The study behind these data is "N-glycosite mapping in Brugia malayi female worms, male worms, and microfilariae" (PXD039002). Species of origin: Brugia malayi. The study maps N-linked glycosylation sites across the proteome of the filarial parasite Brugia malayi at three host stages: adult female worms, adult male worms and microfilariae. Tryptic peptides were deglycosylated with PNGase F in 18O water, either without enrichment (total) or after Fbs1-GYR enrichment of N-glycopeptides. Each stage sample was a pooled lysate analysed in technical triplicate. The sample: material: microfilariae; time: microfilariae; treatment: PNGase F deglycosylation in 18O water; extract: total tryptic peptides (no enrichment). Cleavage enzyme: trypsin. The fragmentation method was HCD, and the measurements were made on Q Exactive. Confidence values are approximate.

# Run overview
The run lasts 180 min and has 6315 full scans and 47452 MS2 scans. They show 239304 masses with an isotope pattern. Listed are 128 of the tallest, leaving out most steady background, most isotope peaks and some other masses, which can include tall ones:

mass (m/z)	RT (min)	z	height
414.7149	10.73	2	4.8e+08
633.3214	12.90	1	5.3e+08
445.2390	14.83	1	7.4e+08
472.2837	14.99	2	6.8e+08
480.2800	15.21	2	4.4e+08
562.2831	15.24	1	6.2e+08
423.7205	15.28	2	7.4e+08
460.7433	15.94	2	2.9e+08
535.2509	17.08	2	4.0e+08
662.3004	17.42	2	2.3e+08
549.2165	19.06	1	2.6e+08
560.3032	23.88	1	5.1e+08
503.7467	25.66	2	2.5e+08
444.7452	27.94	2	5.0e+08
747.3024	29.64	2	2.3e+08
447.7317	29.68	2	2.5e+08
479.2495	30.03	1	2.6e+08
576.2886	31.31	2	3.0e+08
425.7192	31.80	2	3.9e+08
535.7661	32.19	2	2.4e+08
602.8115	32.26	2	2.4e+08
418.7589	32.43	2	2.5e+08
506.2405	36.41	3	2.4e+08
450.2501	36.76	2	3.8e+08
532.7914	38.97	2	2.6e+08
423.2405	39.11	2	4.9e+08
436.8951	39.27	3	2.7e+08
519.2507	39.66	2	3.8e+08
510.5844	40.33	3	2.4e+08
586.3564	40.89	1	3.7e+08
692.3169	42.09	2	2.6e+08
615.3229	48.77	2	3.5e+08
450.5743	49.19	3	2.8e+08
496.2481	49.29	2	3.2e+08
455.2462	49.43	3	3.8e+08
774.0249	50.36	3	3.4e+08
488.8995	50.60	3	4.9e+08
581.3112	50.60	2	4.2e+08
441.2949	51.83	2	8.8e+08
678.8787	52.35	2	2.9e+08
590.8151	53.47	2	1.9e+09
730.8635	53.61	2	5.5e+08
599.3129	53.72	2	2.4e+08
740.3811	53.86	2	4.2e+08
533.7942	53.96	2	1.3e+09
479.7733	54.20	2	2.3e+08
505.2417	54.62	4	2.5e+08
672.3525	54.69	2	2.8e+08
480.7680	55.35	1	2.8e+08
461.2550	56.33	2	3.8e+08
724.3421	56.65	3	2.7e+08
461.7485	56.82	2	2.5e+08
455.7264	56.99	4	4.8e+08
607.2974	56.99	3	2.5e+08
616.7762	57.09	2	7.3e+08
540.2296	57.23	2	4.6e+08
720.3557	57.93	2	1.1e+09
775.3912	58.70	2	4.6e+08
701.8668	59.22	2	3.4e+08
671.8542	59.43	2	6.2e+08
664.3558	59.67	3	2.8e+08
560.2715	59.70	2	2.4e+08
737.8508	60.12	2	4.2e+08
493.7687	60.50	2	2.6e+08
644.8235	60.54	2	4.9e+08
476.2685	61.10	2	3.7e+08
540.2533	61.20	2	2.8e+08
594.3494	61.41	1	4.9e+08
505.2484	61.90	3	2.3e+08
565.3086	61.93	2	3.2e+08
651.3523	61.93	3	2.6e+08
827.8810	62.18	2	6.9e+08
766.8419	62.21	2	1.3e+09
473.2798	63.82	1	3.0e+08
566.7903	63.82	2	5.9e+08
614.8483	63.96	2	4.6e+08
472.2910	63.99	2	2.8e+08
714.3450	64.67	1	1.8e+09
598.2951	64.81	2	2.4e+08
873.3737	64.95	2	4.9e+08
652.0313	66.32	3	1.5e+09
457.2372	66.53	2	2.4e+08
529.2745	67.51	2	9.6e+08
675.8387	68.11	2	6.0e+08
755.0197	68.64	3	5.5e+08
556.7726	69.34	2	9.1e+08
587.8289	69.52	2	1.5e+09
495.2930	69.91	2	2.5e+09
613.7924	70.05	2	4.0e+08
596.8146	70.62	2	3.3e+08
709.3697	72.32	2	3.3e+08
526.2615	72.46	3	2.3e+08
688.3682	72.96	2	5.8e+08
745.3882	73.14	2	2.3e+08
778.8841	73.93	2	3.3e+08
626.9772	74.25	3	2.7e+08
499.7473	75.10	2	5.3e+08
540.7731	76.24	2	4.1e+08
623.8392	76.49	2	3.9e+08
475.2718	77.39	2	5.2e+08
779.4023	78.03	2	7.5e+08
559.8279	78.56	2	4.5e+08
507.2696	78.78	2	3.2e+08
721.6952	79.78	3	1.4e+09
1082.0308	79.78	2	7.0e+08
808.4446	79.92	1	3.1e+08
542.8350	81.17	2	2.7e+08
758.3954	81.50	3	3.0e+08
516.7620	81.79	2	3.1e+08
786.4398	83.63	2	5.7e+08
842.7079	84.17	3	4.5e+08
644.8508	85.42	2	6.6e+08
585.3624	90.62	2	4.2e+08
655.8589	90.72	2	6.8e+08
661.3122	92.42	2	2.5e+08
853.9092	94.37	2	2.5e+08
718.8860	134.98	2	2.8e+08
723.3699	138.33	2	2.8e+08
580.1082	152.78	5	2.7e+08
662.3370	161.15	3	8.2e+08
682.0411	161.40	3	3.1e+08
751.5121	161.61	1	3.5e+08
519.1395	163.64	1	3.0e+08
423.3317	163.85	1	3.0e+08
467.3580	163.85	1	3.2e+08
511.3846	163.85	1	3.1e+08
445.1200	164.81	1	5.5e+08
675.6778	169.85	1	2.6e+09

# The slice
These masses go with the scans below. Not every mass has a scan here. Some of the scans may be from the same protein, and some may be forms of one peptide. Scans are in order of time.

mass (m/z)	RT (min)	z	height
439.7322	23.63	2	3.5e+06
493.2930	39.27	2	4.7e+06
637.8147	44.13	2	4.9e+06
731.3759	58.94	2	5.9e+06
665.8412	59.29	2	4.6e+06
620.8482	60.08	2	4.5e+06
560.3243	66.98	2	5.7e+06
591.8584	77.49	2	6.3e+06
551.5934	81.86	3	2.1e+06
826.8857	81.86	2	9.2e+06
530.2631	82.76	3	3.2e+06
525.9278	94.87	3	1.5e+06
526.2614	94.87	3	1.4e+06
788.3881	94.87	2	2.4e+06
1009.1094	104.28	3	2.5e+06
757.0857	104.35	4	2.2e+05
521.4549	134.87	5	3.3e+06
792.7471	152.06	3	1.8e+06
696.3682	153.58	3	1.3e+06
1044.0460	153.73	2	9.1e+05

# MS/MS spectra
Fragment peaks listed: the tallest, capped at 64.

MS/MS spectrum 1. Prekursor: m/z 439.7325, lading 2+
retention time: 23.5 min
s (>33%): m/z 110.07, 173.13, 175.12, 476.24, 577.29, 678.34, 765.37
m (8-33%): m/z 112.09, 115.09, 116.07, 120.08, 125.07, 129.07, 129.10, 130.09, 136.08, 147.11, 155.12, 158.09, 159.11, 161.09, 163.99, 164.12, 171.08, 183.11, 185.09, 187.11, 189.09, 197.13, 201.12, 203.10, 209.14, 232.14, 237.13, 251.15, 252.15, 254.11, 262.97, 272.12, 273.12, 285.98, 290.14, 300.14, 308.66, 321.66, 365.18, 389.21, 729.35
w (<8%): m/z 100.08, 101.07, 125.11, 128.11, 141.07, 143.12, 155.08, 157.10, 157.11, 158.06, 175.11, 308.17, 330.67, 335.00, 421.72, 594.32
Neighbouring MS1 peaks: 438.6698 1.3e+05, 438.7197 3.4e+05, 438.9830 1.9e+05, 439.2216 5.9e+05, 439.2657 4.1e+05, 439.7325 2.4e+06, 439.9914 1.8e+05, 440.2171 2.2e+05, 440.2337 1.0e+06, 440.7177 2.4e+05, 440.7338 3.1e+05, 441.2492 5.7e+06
Peptide: LSTTSVDR (prob. 0.99)
Source protein: Bm9218 (Bm9218, A0A0K0JYI2)
Fragment matches: 112.09 imm(R-NH3); 157.11 y1-H2O+; 158.09 y1-NH3+; 159.11 int(SV-CO); 161.09 int(ST-CO); 171.08 int(ST-H2O); 173.13 a2+; 175.11 int(TT-CO); 175.12 y1+; 183.11 b2-H2O+; 185.09 int(TT-H2O); 187.11 int(SV); 189.09 int(ST); 201.12 b2+; 203.10 int(TT); 273.12 y2-NH3+; 290.14 y2+; 330.67 y6-H2O++; 389.21 y3+; 476.24 y4+; 577.29 y5+; 678.34 y6+; 765.37 y7+

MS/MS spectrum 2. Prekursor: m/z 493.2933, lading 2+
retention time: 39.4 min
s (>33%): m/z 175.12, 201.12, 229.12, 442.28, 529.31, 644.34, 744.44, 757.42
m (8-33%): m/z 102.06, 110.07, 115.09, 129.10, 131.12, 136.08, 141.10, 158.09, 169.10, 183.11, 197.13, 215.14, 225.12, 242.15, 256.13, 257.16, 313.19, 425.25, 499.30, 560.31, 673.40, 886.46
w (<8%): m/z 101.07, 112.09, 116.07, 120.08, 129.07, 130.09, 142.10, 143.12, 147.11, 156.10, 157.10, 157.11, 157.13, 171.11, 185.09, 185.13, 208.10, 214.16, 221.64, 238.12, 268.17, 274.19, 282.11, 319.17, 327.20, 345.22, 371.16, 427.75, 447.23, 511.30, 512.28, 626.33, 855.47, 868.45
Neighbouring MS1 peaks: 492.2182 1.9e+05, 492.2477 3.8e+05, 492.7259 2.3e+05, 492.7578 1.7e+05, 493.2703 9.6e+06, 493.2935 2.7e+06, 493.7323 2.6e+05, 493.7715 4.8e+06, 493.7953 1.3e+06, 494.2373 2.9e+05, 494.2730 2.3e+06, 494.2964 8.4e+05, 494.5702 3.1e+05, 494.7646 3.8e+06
Peptide: LQAILQSGR (prob. 0.99)
Source protein: Probable U2 small nuclear ribonucleoprotein A' (bma-mog-2, A0A0K0IZD7)
Fragment matches: 101.07 imm(Q); 112.09 imm(R-NH3); 157.11 y1-H2O+; 158.09 y1-NH3+; 175.12 y1+; 214.16 a2+; 225.12 b2-NH3+; 242.15 b2+; 313.19 b3+; 319.17 y3+; 427.75 y8-H2O++; 447.23 y4+; 560.31 y5+; 673.40 y6+; 744.44 y7+; 855.47 y8-NH3+
Probable second peptide in the scan: VEIDSPAVR [z=2] - 229.12 b2+; 274.19 y2+; 345.22 y3+; 442.28 y4+; 529.31 y5+; 644.34 y6+; 757.42 y7+; 886.46 y8+

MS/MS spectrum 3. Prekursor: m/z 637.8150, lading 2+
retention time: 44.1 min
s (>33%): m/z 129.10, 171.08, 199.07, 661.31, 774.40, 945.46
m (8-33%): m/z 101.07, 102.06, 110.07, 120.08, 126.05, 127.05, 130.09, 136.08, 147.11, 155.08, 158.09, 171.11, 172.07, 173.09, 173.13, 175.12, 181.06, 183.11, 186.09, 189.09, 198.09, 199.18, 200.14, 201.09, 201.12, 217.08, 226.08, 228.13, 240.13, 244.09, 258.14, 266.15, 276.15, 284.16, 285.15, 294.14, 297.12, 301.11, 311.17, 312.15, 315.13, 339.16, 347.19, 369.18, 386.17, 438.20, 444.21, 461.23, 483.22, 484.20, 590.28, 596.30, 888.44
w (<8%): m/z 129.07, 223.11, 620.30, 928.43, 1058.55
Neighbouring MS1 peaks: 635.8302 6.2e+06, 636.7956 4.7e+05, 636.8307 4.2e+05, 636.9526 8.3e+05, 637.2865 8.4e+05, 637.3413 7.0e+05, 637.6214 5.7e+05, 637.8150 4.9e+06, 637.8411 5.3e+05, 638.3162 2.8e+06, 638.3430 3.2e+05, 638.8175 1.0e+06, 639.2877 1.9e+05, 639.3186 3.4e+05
Peptide: ESIGNIAENAEK (prob. 0.99)
Source protein: Probable U2 small nuclear ribonucleoprotein A' (bma-mog-2, A0A0K0IZD7)
Fragment matches: 102.06 a1+; 129.10 y1-H2O+; 130.09 y1-NH3+; 147.11 y1+; 158.09 int(NA-CO); 171.11 int(IG); 172.07 int(GN); 173.09 int(AE-CO); 173.13 int(SI-CO); 183.11 int(SI-H2O); 186.09 int(NA); 189.09 a2+; 199.07 b2-H2O+; 200.14 int(NI-CO); 201.09 int(AE); 201.12 int(SI); 217.08 b2+; 226.08 int(EN-H2O); 228.13 int(NI); 244.09 int(EN); 258.14 y2-H2O+; 276.15 y2+; 285.15 int(IGN); 297.12 int(AEN-H2O); 312.15 b3-H2O+; 315.13 int(AEN); 347.19 y3+; 369.18 b4-H2O+; 386.17 int(AENA); 444.21 y4-NH3+; 461.23 y4+; 483.22 b5-H2O+; 484.20 b5-NH3+; 590.28 y5+; 596.30 b6-H2O+; 661.31 y6+; 774.40 y7+; 888.44 y8+; 928.43 b9+; 945.46 y9+; 1058.55 y10+

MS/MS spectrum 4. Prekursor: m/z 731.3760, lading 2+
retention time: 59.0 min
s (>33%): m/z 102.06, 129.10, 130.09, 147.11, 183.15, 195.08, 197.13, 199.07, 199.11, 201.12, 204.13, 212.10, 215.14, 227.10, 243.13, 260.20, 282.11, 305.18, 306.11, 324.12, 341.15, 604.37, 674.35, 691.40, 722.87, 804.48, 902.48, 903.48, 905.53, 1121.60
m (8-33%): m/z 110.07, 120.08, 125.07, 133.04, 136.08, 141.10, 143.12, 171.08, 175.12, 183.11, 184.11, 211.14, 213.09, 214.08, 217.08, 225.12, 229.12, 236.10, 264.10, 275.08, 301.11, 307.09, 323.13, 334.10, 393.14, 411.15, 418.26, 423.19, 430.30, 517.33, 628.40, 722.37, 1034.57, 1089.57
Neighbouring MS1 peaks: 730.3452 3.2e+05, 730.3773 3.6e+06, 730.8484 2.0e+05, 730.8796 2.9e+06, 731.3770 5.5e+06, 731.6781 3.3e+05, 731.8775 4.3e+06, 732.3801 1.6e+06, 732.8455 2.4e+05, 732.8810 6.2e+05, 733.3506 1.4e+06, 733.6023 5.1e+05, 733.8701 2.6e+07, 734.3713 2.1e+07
Peptide: NPESETLSSSGLLK (prob. 0.99)
Source protein: glutaminase (Bma-glna-3, A0A4E9F062)
Fragment matches: 102.06 imm(E); 129.10 y1-H2O+; 130.09 y1-NH3+; 147.11 y1+; 183.11 int(LS-H2O); 184.11 a2+; 195.08 b2-NH3+; 197.13 int(TL-H2O); 199.07 int(ES-H2O); 199.11 int(PE-CO); 201.12 int(LS); 212.10 b2+; 215.14 int(TL); 217.08 int(ES); 227.10 int(PE); 260.20 y2+; 323.13 b3-H2O+; 324.12 b3-NH3+; 341.15 b3+; 411.15 b4-NH3+; 430.30 y4+; 517.33 y5+; 604.37 y6+; 674.35 y13++; 691.40 y7+; 722.37 p-H2O++; 722.87 p-NH3++; 804.48 y8+; 905.53 y9+; 1034.57 y10+; 1121.60 y11+

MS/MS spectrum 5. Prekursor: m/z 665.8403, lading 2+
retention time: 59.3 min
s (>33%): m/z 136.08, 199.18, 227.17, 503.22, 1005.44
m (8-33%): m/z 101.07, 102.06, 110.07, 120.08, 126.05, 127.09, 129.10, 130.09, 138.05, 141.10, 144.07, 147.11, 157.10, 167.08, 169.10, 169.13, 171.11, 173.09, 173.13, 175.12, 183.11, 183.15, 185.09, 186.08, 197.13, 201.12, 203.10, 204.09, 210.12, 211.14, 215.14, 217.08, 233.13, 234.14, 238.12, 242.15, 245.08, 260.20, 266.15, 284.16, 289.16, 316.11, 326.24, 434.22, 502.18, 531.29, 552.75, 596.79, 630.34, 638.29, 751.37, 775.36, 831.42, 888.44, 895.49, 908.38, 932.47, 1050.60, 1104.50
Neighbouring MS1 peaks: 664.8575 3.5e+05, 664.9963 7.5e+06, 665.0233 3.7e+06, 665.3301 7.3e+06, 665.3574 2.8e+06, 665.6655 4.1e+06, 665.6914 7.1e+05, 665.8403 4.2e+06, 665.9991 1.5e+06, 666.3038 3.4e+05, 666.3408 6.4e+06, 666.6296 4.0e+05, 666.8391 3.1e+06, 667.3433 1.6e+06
Peptide: LLVPSSDDDELK (prob. 0.90)
Source protein: BMA-ASD-2 (bma-asd-2, A0A0K0JKU9)
Fragment matches: 102.06 imm(E); 129.10 y1-H2O+; 130.09 y1-NH3+; 147.11 y1+; 199.18 a2+; 227.17 b2+; 260.20 y2+; 266.15 int(VPS-H2O); 284.16 int(VPS); 326.24 b3+; 502.18 int(PSSDD); 503.22 y9++; 552.75 y10++; 908.38 y8+; 1005.44 y9+; 1104.50 y10+
Probable second peptide in the scan: VTTAIDEAPYTNSPVAESK [z=3] - 201.12 b2+; 234.14 y2+; 434.22 y4+; 630.34 y6+; 831.42 y8+; 932.47 y9+

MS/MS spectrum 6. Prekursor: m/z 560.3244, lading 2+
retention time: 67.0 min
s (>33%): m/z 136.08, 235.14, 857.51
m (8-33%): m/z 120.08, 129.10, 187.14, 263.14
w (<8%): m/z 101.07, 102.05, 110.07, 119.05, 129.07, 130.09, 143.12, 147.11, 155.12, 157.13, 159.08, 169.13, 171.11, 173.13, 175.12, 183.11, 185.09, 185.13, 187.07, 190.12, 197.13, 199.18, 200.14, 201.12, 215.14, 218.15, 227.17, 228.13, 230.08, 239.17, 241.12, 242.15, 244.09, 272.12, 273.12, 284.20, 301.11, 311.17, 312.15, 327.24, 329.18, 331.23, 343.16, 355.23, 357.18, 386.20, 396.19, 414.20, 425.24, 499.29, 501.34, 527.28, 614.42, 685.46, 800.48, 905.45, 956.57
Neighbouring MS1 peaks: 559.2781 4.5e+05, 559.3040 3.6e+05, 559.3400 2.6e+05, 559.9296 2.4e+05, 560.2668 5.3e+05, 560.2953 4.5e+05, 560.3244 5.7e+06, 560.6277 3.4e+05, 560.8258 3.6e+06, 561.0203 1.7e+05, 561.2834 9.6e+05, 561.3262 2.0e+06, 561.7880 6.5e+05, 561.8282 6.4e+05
Peptide: YVGDAIGIIAK (prob. 0.99)
Source protein: glutaminase (Bma-glna-3, A0A4E9F062)
Fragment matches: 129.10 y1-H2O+; 130.09 y1-NH3+; 136.08 imm(Y); 143.12 int(IG-CO); 147.11 y1+; 157.13 int(AI-CO); 159.08 int(DA-CO); 171.11 int(IG); 185.13 int(AI); 187.07 int(DA); 199.18 int(II-CO); 200.14 y2-H2O+; 201.12 y2-NH3+; 218.15 y2+; 227.17 int(II); 235.14 a2+; 242.15 int(AIG); 244.09 int(GDA); 263.14 b2+; 272.12 int(VGD); 284.20 int(IGI); 331.23 y3+; 343.16 int(VGDA); 355.23 int(AIGI); 357.18 int(GDAI); 501.34 y5+; 614.42 y6+; 685.46 y7+; 800.48 y8+; 857.51 y9+; 956.57 y10+

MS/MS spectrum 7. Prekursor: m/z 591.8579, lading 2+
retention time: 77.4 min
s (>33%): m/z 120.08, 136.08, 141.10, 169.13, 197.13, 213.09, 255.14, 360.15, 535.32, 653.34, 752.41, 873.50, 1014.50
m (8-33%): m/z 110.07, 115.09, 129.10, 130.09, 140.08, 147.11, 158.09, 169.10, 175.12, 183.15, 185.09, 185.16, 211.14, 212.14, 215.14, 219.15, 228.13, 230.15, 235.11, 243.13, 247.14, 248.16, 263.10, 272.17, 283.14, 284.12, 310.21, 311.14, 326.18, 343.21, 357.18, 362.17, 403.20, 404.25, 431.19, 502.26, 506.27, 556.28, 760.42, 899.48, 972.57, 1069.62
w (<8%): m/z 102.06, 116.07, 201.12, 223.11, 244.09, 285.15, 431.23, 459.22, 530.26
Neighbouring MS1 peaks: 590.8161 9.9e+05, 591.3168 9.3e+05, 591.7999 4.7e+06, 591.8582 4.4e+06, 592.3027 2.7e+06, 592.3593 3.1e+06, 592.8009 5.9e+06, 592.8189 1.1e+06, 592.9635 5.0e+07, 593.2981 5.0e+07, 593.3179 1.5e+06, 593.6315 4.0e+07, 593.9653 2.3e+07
Peptide: IPVLENLGVTK (prob. 0.99)
Source protein: Probable U2 small nuclear ribonucleoprotein A' (bma-mog-2, A0A0K0IZD7)
Fragment matches: 102.06 imm(E); 129.10 y1-H2O+; 130.09 y1-NH3+; 147.11 y1+; 183.15 a2+; 211.14 b2+; 230.15 y2-H2O+; 248.16 y2+; 310.21 b3+; 404.25 y4+; 535.32 y10++; 760.42 y7+; 873.50 y8+; 972.57 y9+; 1069.62 y10+
Probable second peptide in the scan: APDFVFYAPR [z=2] - 169.10 b2+; 175.12 y1+; 272.17 y2+; 284.12 b3+; 343.21 y3+; 431.19 b4+; 506.27 y4+; 530.26 b5+; 653.34 y5+; 752.41 y6+; 899.48 y7+; 1014.50 y8+

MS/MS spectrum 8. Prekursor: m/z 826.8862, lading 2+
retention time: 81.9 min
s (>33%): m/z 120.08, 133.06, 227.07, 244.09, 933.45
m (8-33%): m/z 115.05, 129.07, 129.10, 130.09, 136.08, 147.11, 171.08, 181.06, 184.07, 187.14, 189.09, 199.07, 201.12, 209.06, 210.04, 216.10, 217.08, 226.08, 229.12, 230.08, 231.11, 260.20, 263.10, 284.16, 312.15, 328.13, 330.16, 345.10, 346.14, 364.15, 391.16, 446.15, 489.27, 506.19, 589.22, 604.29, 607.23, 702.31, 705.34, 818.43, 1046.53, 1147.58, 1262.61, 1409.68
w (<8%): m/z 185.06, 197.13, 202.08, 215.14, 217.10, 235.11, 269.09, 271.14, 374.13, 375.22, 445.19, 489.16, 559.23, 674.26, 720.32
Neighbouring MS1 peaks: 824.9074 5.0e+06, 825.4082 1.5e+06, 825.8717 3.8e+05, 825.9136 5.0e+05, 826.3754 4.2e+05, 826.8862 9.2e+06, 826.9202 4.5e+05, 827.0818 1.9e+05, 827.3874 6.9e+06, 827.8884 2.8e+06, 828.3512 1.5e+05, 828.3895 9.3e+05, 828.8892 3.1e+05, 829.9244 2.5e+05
Peptide: DQFDTIDLTDNDIK (prob. 0.99)
Source protein: Probable U2 small nuclear ribonucleoprotein A' (bma-mog-2, A0A0K0IZD7)
Fragment matches: 120.08 imm(F); 129.10 y1-H2O+; 130.09 y1-NH3+; 147.11 y1+; 187.14 int(TI-CO); 189.09 int(DT-CO); 197.13 int(TI-H2O); 199.07 int(DT-H2O); 201.12 int(ID-CO); 202.08 int(DN-CO); 215.14 int(TI); 216.10 a2+; 217.08 int(DT); 226.08 b2-H2O+; 227.07 b2-NH3+; 229.12 int(ID); 230.08 int(DN); 235.11 int(FD-CO); 244.09 b2+; 260.20 y2+; 263.10 int(FD); 312.15 int(DTI-H2O); 330.16 int(DTI); 345.10 int(DND); 346.14 int(FDT-H2O); 364.15 int(FDT); 374.13 b3-NH3+; 375.22 y3+; 391.16 b3+; 445.19 int(DTID); 446.15 int(TDND); 489.16 b4-NH3+; 489.27 y4+; 506.19 b4+; 589.22 b5-H2O+; 604.29 y5+; 607.23 b5+; 702.31 b6-H2O+; 705.34 y6+; 720.32 b6+; 818.43 y7+; 933.45 y8+; 1046.53 y9+; 1147.58 y10+; 1262.61 y11+; 1409.68 y12+

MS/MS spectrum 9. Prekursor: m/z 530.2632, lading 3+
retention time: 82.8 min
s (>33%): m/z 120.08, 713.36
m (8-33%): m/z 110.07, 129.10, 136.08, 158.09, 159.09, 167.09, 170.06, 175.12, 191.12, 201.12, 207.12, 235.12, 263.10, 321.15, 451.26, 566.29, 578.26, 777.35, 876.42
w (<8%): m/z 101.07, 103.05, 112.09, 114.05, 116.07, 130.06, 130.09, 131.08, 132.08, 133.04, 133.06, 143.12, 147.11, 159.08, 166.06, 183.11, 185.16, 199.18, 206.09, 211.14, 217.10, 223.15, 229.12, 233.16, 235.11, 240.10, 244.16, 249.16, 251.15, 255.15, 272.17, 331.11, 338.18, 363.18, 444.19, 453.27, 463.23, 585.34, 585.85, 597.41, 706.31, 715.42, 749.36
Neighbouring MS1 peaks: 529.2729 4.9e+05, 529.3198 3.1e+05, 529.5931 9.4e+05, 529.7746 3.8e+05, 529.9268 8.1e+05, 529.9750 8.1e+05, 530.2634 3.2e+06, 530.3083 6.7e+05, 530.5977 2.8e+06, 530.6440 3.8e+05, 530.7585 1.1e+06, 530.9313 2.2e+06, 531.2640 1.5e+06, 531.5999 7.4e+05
Peptide: GAPHIDDAVFDLYR (prob. 0.99)
Source protein: glutaminase (Bma-glna-3, A0A4E9F062)
Fragment matches: 101.07 a2+; 110.07 imm(H); 112.09 imm(R-NH3); 120.08 imm(F); 136.08 imm(Y); 158.09 y1-NH3+; 175.12 y1+; 201.12 int(ID-CO); 207.12 int(PH-CO); 223.15 int(HI-CO); 229.12 int(ID); 235.11 int(FD-CO); 235.12 int(PH); 251.15 int(HI); 263.10 int(FD); 321.15 y2-NH3+; 338.18 y2+; 363.18 b4+; 451.26 y3+; 463.23 int(PHID); 566.29 y4+; 578.26 int(PHIDD); 706.31 b7+; 713.36 y5+; 749.36 a8+; 777.35 b8+; 876.42 b9+

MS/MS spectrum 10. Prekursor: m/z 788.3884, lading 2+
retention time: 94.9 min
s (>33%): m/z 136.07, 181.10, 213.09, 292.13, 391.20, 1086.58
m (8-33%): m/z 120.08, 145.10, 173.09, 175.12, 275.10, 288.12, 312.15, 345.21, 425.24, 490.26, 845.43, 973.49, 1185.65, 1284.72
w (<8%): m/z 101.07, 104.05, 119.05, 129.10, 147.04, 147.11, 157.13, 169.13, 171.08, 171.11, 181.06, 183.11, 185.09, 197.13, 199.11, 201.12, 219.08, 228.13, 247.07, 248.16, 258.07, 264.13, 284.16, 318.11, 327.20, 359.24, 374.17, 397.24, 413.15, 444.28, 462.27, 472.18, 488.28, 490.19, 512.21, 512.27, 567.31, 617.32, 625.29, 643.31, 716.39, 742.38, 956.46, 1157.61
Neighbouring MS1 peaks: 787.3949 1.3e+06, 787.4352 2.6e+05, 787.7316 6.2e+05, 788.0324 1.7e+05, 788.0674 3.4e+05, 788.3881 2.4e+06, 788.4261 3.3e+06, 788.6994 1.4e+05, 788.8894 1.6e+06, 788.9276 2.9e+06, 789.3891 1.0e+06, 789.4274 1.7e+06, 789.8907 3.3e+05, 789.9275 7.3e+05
Peptide: TADMALQEVEEAIR (prob. 0.99)
Source protein: BMA-RSP-7 (Bma-rsp-7, A0A4E9FA03)
Fragment matches: 101.07 imm(Q); 104.05 imm(M); 145.10 a2+; 173.09 b2+; 175.12 y1+; 288.12 b3+; 318.11 int(ADM); 359.24 y3+; 472.18 b5-H2O+; 488.28 y4+; 490.19 b5+; 617.32 y5+; 716.39 y6+; 845.43 y7+; 956.46 y8-NH3+; 973.49 y8+; 1086.58 y9+; 1157.61 y10+
Probable second peptide in the scan: YQVVPDVISMVPTK [z=2] - 147.11 y1+; 248.16 y2+; 292.13 b2+; 345.21 y3+; 391.20 b3+; 444.28 y4+; 490.26 b4+; 1185.65 y11+; 1284.72 y12+

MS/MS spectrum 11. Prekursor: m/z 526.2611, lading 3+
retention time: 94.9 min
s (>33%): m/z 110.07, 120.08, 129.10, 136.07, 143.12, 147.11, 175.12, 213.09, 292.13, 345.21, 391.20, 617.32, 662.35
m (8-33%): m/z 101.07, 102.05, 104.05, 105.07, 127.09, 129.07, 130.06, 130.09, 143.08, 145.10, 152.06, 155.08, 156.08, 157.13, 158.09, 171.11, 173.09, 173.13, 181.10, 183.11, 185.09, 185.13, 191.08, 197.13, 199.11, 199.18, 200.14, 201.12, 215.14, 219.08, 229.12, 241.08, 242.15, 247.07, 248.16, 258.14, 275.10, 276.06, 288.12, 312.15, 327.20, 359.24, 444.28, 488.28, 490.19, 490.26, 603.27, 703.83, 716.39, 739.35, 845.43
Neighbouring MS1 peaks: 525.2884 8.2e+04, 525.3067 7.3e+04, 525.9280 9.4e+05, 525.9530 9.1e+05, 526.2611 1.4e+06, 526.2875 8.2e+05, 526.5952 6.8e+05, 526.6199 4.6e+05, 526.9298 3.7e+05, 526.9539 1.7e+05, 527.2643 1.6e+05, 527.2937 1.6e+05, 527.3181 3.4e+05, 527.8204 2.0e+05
Peptide: TADMALQEVEEAIR with an M+1 precursor (prob. 0.99)
Source protein: BMA-RSP-7 (Bma-rsp-7, A0A4E9FA03)
Fragment matches: 101.07 imm(Q); 102.05 imm(E); 104.05 imm(M); 145.10 a2+; 155.08 b2-H2O+; 158.09 y1-NH3+; 173.09 b2+; 175.12 y1+; 288.12 b3+; 359.24 y3+; 488.28 y4+; 490.19 b5+; 603.27 b6+; 617.32 y5+; 716.39 y6+; 845.43 y7+

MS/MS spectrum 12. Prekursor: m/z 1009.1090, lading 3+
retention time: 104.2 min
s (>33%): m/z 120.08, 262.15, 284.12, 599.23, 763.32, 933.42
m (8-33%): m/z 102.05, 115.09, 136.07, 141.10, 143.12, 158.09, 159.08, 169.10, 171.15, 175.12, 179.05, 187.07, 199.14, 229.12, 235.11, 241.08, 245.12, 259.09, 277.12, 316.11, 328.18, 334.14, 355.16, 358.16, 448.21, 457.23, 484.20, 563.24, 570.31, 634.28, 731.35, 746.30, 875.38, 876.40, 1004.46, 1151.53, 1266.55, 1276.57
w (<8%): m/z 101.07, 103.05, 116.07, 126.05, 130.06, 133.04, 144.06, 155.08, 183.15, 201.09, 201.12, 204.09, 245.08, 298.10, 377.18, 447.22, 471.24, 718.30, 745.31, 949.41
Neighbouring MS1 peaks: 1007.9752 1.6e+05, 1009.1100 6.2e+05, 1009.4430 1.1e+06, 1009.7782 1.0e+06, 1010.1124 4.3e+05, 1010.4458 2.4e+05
Peptide: VVEEISDDGANFPADAEDFAGIEADADSR (prob. 0.99)
Source protein: Bm9218 (Bm9218, A0A0K0JYI2)
Fragment matches: 102.05 imm(E); 120.08 imm(F); 141.10 int(PA-CO); 158.09 y1-NH3+; 159.08 int(AD-CO); 169.10 int(PA); 171.15 a2+; 175.12 y1+; 187.07 int(AD); 199.14 b2+; 201.09 int(AE); 201.12 int(IS); 229.12 int(VE); 241.08 int(EE-H2O); 245.08 int(ED); 245.12 y2-NH3+; 259.09 int(EE); 262.15 y2+; 284.12 int(PAD); 298.10 int(DAE-H2O); 316.11 int(DAE); 328.18 b3+; 334.14 int(DFA); 355.16 int(PADA); 358.16 int(VEE); 377.18 y3+; 448.21 y4+; 457.23 b4+; 471.24 int(VEEI); 484.20 int(PADAE); 563.24 y5+; 570.31 b5+; 599.23 int(PADAED); 634.28 y6+; 745.31 y7-H2O+; 746.30 y7-NH3+; 763.32 y7+; 875.38 y17++; 876.40 y8+; 933.42 y9+; 1004.46 y10+; 1151.53 y11+; 1266.55 y12+; 1276.57 b12+

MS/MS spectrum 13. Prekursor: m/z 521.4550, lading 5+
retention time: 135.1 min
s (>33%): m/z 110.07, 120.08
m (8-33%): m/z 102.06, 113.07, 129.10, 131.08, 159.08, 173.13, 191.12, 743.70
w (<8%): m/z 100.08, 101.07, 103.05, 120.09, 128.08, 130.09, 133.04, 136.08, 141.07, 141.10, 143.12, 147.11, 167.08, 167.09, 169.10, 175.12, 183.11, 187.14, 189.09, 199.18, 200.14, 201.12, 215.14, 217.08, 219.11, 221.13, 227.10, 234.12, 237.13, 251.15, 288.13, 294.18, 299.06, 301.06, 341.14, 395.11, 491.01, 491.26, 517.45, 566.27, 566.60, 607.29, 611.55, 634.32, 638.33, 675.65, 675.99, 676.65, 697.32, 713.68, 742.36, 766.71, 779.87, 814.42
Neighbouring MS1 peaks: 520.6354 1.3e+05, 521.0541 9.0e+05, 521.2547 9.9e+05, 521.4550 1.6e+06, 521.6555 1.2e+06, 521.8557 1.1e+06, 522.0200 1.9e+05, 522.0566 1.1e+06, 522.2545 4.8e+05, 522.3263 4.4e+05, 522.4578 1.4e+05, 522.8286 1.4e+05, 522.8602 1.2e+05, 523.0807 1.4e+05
Peptide: unidentified

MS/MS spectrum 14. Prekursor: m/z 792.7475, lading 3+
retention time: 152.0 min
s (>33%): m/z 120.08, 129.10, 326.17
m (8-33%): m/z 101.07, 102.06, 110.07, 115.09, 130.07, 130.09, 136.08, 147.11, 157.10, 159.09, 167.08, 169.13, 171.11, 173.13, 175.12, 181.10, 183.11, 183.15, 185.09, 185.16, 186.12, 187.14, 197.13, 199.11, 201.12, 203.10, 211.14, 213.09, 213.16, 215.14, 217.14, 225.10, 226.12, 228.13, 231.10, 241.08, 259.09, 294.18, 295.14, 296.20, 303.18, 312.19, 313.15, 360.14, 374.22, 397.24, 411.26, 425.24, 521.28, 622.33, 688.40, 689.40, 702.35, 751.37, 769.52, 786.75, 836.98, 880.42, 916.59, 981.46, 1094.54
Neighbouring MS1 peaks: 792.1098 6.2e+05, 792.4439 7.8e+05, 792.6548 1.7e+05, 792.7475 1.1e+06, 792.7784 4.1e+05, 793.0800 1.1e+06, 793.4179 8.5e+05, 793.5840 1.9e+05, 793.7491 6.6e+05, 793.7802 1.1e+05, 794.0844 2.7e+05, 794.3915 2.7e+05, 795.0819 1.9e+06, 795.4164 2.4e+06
Peptide: GKPLDVITVTEELTEETFAQR (prob. 0.99)
Source protein: UBX domain-containing protein 4 (Bma-ubxn-4, A0A4E9F808)
Fragment matches: 101.07 imm(Q); 102.06 imm(E); 120.08 imm(F); 175.12 y1+; 186.12 b2+; 303.18 y2+; 326.17 int(PLD); 360.14 int(TEE); 374.22 y3+; 425.24 int(PLDV); 521.28 y4+; 622.33 y5+; 751.37 y6+; 786.75 p-H2O+++; 880.42 y7+; 981.46 y8+; 1094.54 y9+

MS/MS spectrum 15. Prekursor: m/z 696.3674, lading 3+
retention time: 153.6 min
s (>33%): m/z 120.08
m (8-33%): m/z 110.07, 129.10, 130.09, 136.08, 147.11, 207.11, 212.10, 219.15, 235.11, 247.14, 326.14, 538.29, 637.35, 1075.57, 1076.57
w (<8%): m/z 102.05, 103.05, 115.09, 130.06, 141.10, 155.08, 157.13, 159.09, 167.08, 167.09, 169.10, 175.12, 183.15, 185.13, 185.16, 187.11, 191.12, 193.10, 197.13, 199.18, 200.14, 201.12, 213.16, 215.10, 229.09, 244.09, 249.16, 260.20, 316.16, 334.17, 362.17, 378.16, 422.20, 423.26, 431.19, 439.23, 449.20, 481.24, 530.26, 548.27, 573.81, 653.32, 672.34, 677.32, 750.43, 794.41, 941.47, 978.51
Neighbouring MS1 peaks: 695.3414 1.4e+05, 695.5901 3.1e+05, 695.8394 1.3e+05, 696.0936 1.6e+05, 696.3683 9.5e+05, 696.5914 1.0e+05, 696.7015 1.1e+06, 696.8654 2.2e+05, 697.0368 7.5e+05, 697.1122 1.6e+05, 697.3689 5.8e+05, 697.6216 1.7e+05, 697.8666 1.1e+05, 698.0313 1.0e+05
Peptide: FVSFVDVFAPNNIVDYIK (prob. 0.99)
Source protein: Bm9218 (Bm9218, A0A0K0JYI2)
Fragment matches: 120.08 imm(F); 129.10 y1-H2O+; 130.09 y1-NH3+; 136.08 imm(Y); 141.10 int(AP-CO); 147.11 y1+; 169.10 int(AP); 185.16 int(IV-CO); 187.11 int(VS); 207.11 int(SF-CO); 212.10 int(PN); 213.16 int(IV); 215.10 int(VD); 219.15 a2+; 229.09 int(NN); 235.11 int(SF); 247.14 b2+; 260.20 y2+; 316.16 b3-H2O+; 326.14 int(PNN); 334.17 b3+; 362.17 int(FVD); 378.16 int(VDY); 423.26 y3+; 439.23 int(PNNI); 449.20 int(SFVD); 481.24 b4+; 538.29 y4+; 573.81 y10++; 637.35 y5+; 653.32 int(PNNIVD); 677.32 b6-H2O+; 750.43 y6+; 794.41 b7+; 941.47 b8+; 978.51 y8+; 1075.57 y9+; 1076.57 y9+ iso1

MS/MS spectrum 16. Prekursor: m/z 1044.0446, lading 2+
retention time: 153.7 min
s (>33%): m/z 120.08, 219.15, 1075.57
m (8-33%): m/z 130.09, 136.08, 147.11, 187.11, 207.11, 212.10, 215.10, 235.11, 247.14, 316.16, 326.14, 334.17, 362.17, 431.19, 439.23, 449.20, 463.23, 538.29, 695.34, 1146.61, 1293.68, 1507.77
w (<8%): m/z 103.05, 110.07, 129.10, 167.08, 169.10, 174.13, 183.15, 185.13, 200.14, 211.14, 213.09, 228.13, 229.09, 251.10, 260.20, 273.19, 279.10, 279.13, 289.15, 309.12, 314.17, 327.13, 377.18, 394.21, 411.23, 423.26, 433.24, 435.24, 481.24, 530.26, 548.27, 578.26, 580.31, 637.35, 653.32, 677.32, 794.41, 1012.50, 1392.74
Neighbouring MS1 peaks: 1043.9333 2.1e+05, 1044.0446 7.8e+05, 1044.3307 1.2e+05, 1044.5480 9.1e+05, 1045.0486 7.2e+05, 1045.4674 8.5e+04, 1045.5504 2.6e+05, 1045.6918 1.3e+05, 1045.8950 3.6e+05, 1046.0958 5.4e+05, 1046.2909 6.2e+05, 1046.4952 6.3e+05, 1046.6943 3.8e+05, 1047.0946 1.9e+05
Same neutral mass as scan 15, in a different charge state and at about the same time. Recurring here: scan 15's b4+, b7+, y1+, y2+, y3+, y4+, y5+ and y9+.
Peptide: FVSFVDVFAPNNIVDYIK (prob. 0.99)
Source protein: Bm9218 (Bm9218, A0A0K0JYI2)
Fragment matches: 120.08 imm(F); 129.10 y1-H2O+; 130.09 y1-NH3+; 136.08 imm(Y); 147.11 y1+; 169.10 int(AP); 187.11 int(VS); 200.14 int(NI-CO); 207.11 int(SF-CO); 212.10 int(PN); 215.10 int(VD); 219.15 a2+; 228.13 int(NI); 229.09 int(NN); 235.11 int(SF); 247.14 b2+; 251.10 int(DY-CO); 260.20 y2+; 279.10 int(DY); 314.17 int(VDV); 316.16 b3-H2O+; 326.14 int(PNN); 334.17 b3+; 362.17 int(FVD); 423.26 y3+; 433.24 int(VSFV); 439.23 int(PNNI); 449.20 int(SFVD); 463.23 b4-H2O+; 481.24 b4+; 538.29 y4+; 580.31 b5+; 637.35 y5+; 653.32 int(PNNIVD); 677.32 b6-H2O+; 695.34 b6+; 794.41 b7+; 1012.50 b9+; 1075.57 y9+; 1146.61 y10+; 1293.68 y11+; 1392.74 y12+; 1507.77 y13+

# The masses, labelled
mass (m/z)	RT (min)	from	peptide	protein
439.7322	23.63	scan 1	LSTTSVDR	Bm9218 (A0A0K0JYI2)
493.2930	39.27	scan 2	LQAILQSGR	bma-mog-2
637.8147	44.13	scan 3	ESIGNIAENAEK	bma-mog-2
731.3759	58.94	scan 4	NPESETLSSSGLLK	Bma-glna-3
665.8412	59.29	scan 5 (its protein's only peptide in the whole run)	LLVPSSDDDELK	bma-asd-2 (rests on one peptide)
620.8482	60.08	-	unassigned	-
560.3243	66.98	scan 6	YVGDAIGIIAK	Bma-glna-3
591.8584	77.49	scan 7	IPVLENLGVTK	bma-mog-2
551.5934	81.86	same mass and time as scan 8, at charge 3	DQFDTIDLTDNDIK	bma-mog-2
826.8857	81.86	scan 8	DQFDTIDLTDNDIK	bma-mog-2
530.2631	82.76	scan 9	GAPHIDDAVFDLYR	Bma-glna-3
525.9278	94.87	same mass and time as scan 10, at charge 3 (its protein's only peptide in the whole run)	TADMALQEVEEAIR	Bma-rsp-7 (rests on one peptide)
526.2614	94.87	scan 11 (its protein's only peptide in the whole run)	TADMALQEVEEAIR with an M+1 precursor	Bma-rsp-7 (rests on one peptide)
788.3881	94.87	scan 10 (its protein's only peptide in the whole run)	TADMALQEVEEAIR	Bma-rsp-7 (rests on one peptide)
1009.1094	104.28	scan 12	VVEEISDDGANFPADAEDFAGIEADADSR	Bm9218 (A0A0K0JYI2)
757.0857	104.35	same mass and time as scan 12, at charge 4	VVEEISDDGANFPADAEDFAGIEADADSR	Bm9218 (A0A0K0JYI2)
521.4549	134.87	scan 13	unassigned	-
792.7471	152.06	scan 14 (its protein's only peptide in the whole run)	GKPLDVITVTEELTEETFAQR	Bma-ubxn-4 (rests on one peptide)
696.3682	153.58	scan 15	FVSFVDVFAPNNIVDYIK	Bm9218 (A0A0K0JYI2)
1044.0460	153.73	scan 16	FVSFVDVFAPNNIVDYIK	Bm9218 (A0A0K0JYI2)

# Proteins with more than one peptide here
- Scans 1, 12, 15 and 16: 3 peptides of Bm9218 (Bm9218, A0A0K0JYI2). These scans cover residues 35-63, 99-106 and 112-129 of its 198 residues.
- Scans 2, 3, 7 and 8: 4 peptides of Probable U2 small nuclear ribonucleoprotein A' (bma-mog-2, A0A0K0IZD7). These scans cover residues 31-55, 216-224 and 233-244 of its 299 residues.
- Scans 4, 6 and 9: 3 peptides of glutaminase (Bma-glna-3, A0A4E9F062). These scans cover residues 18-45 and 96-106 of its 553 residues.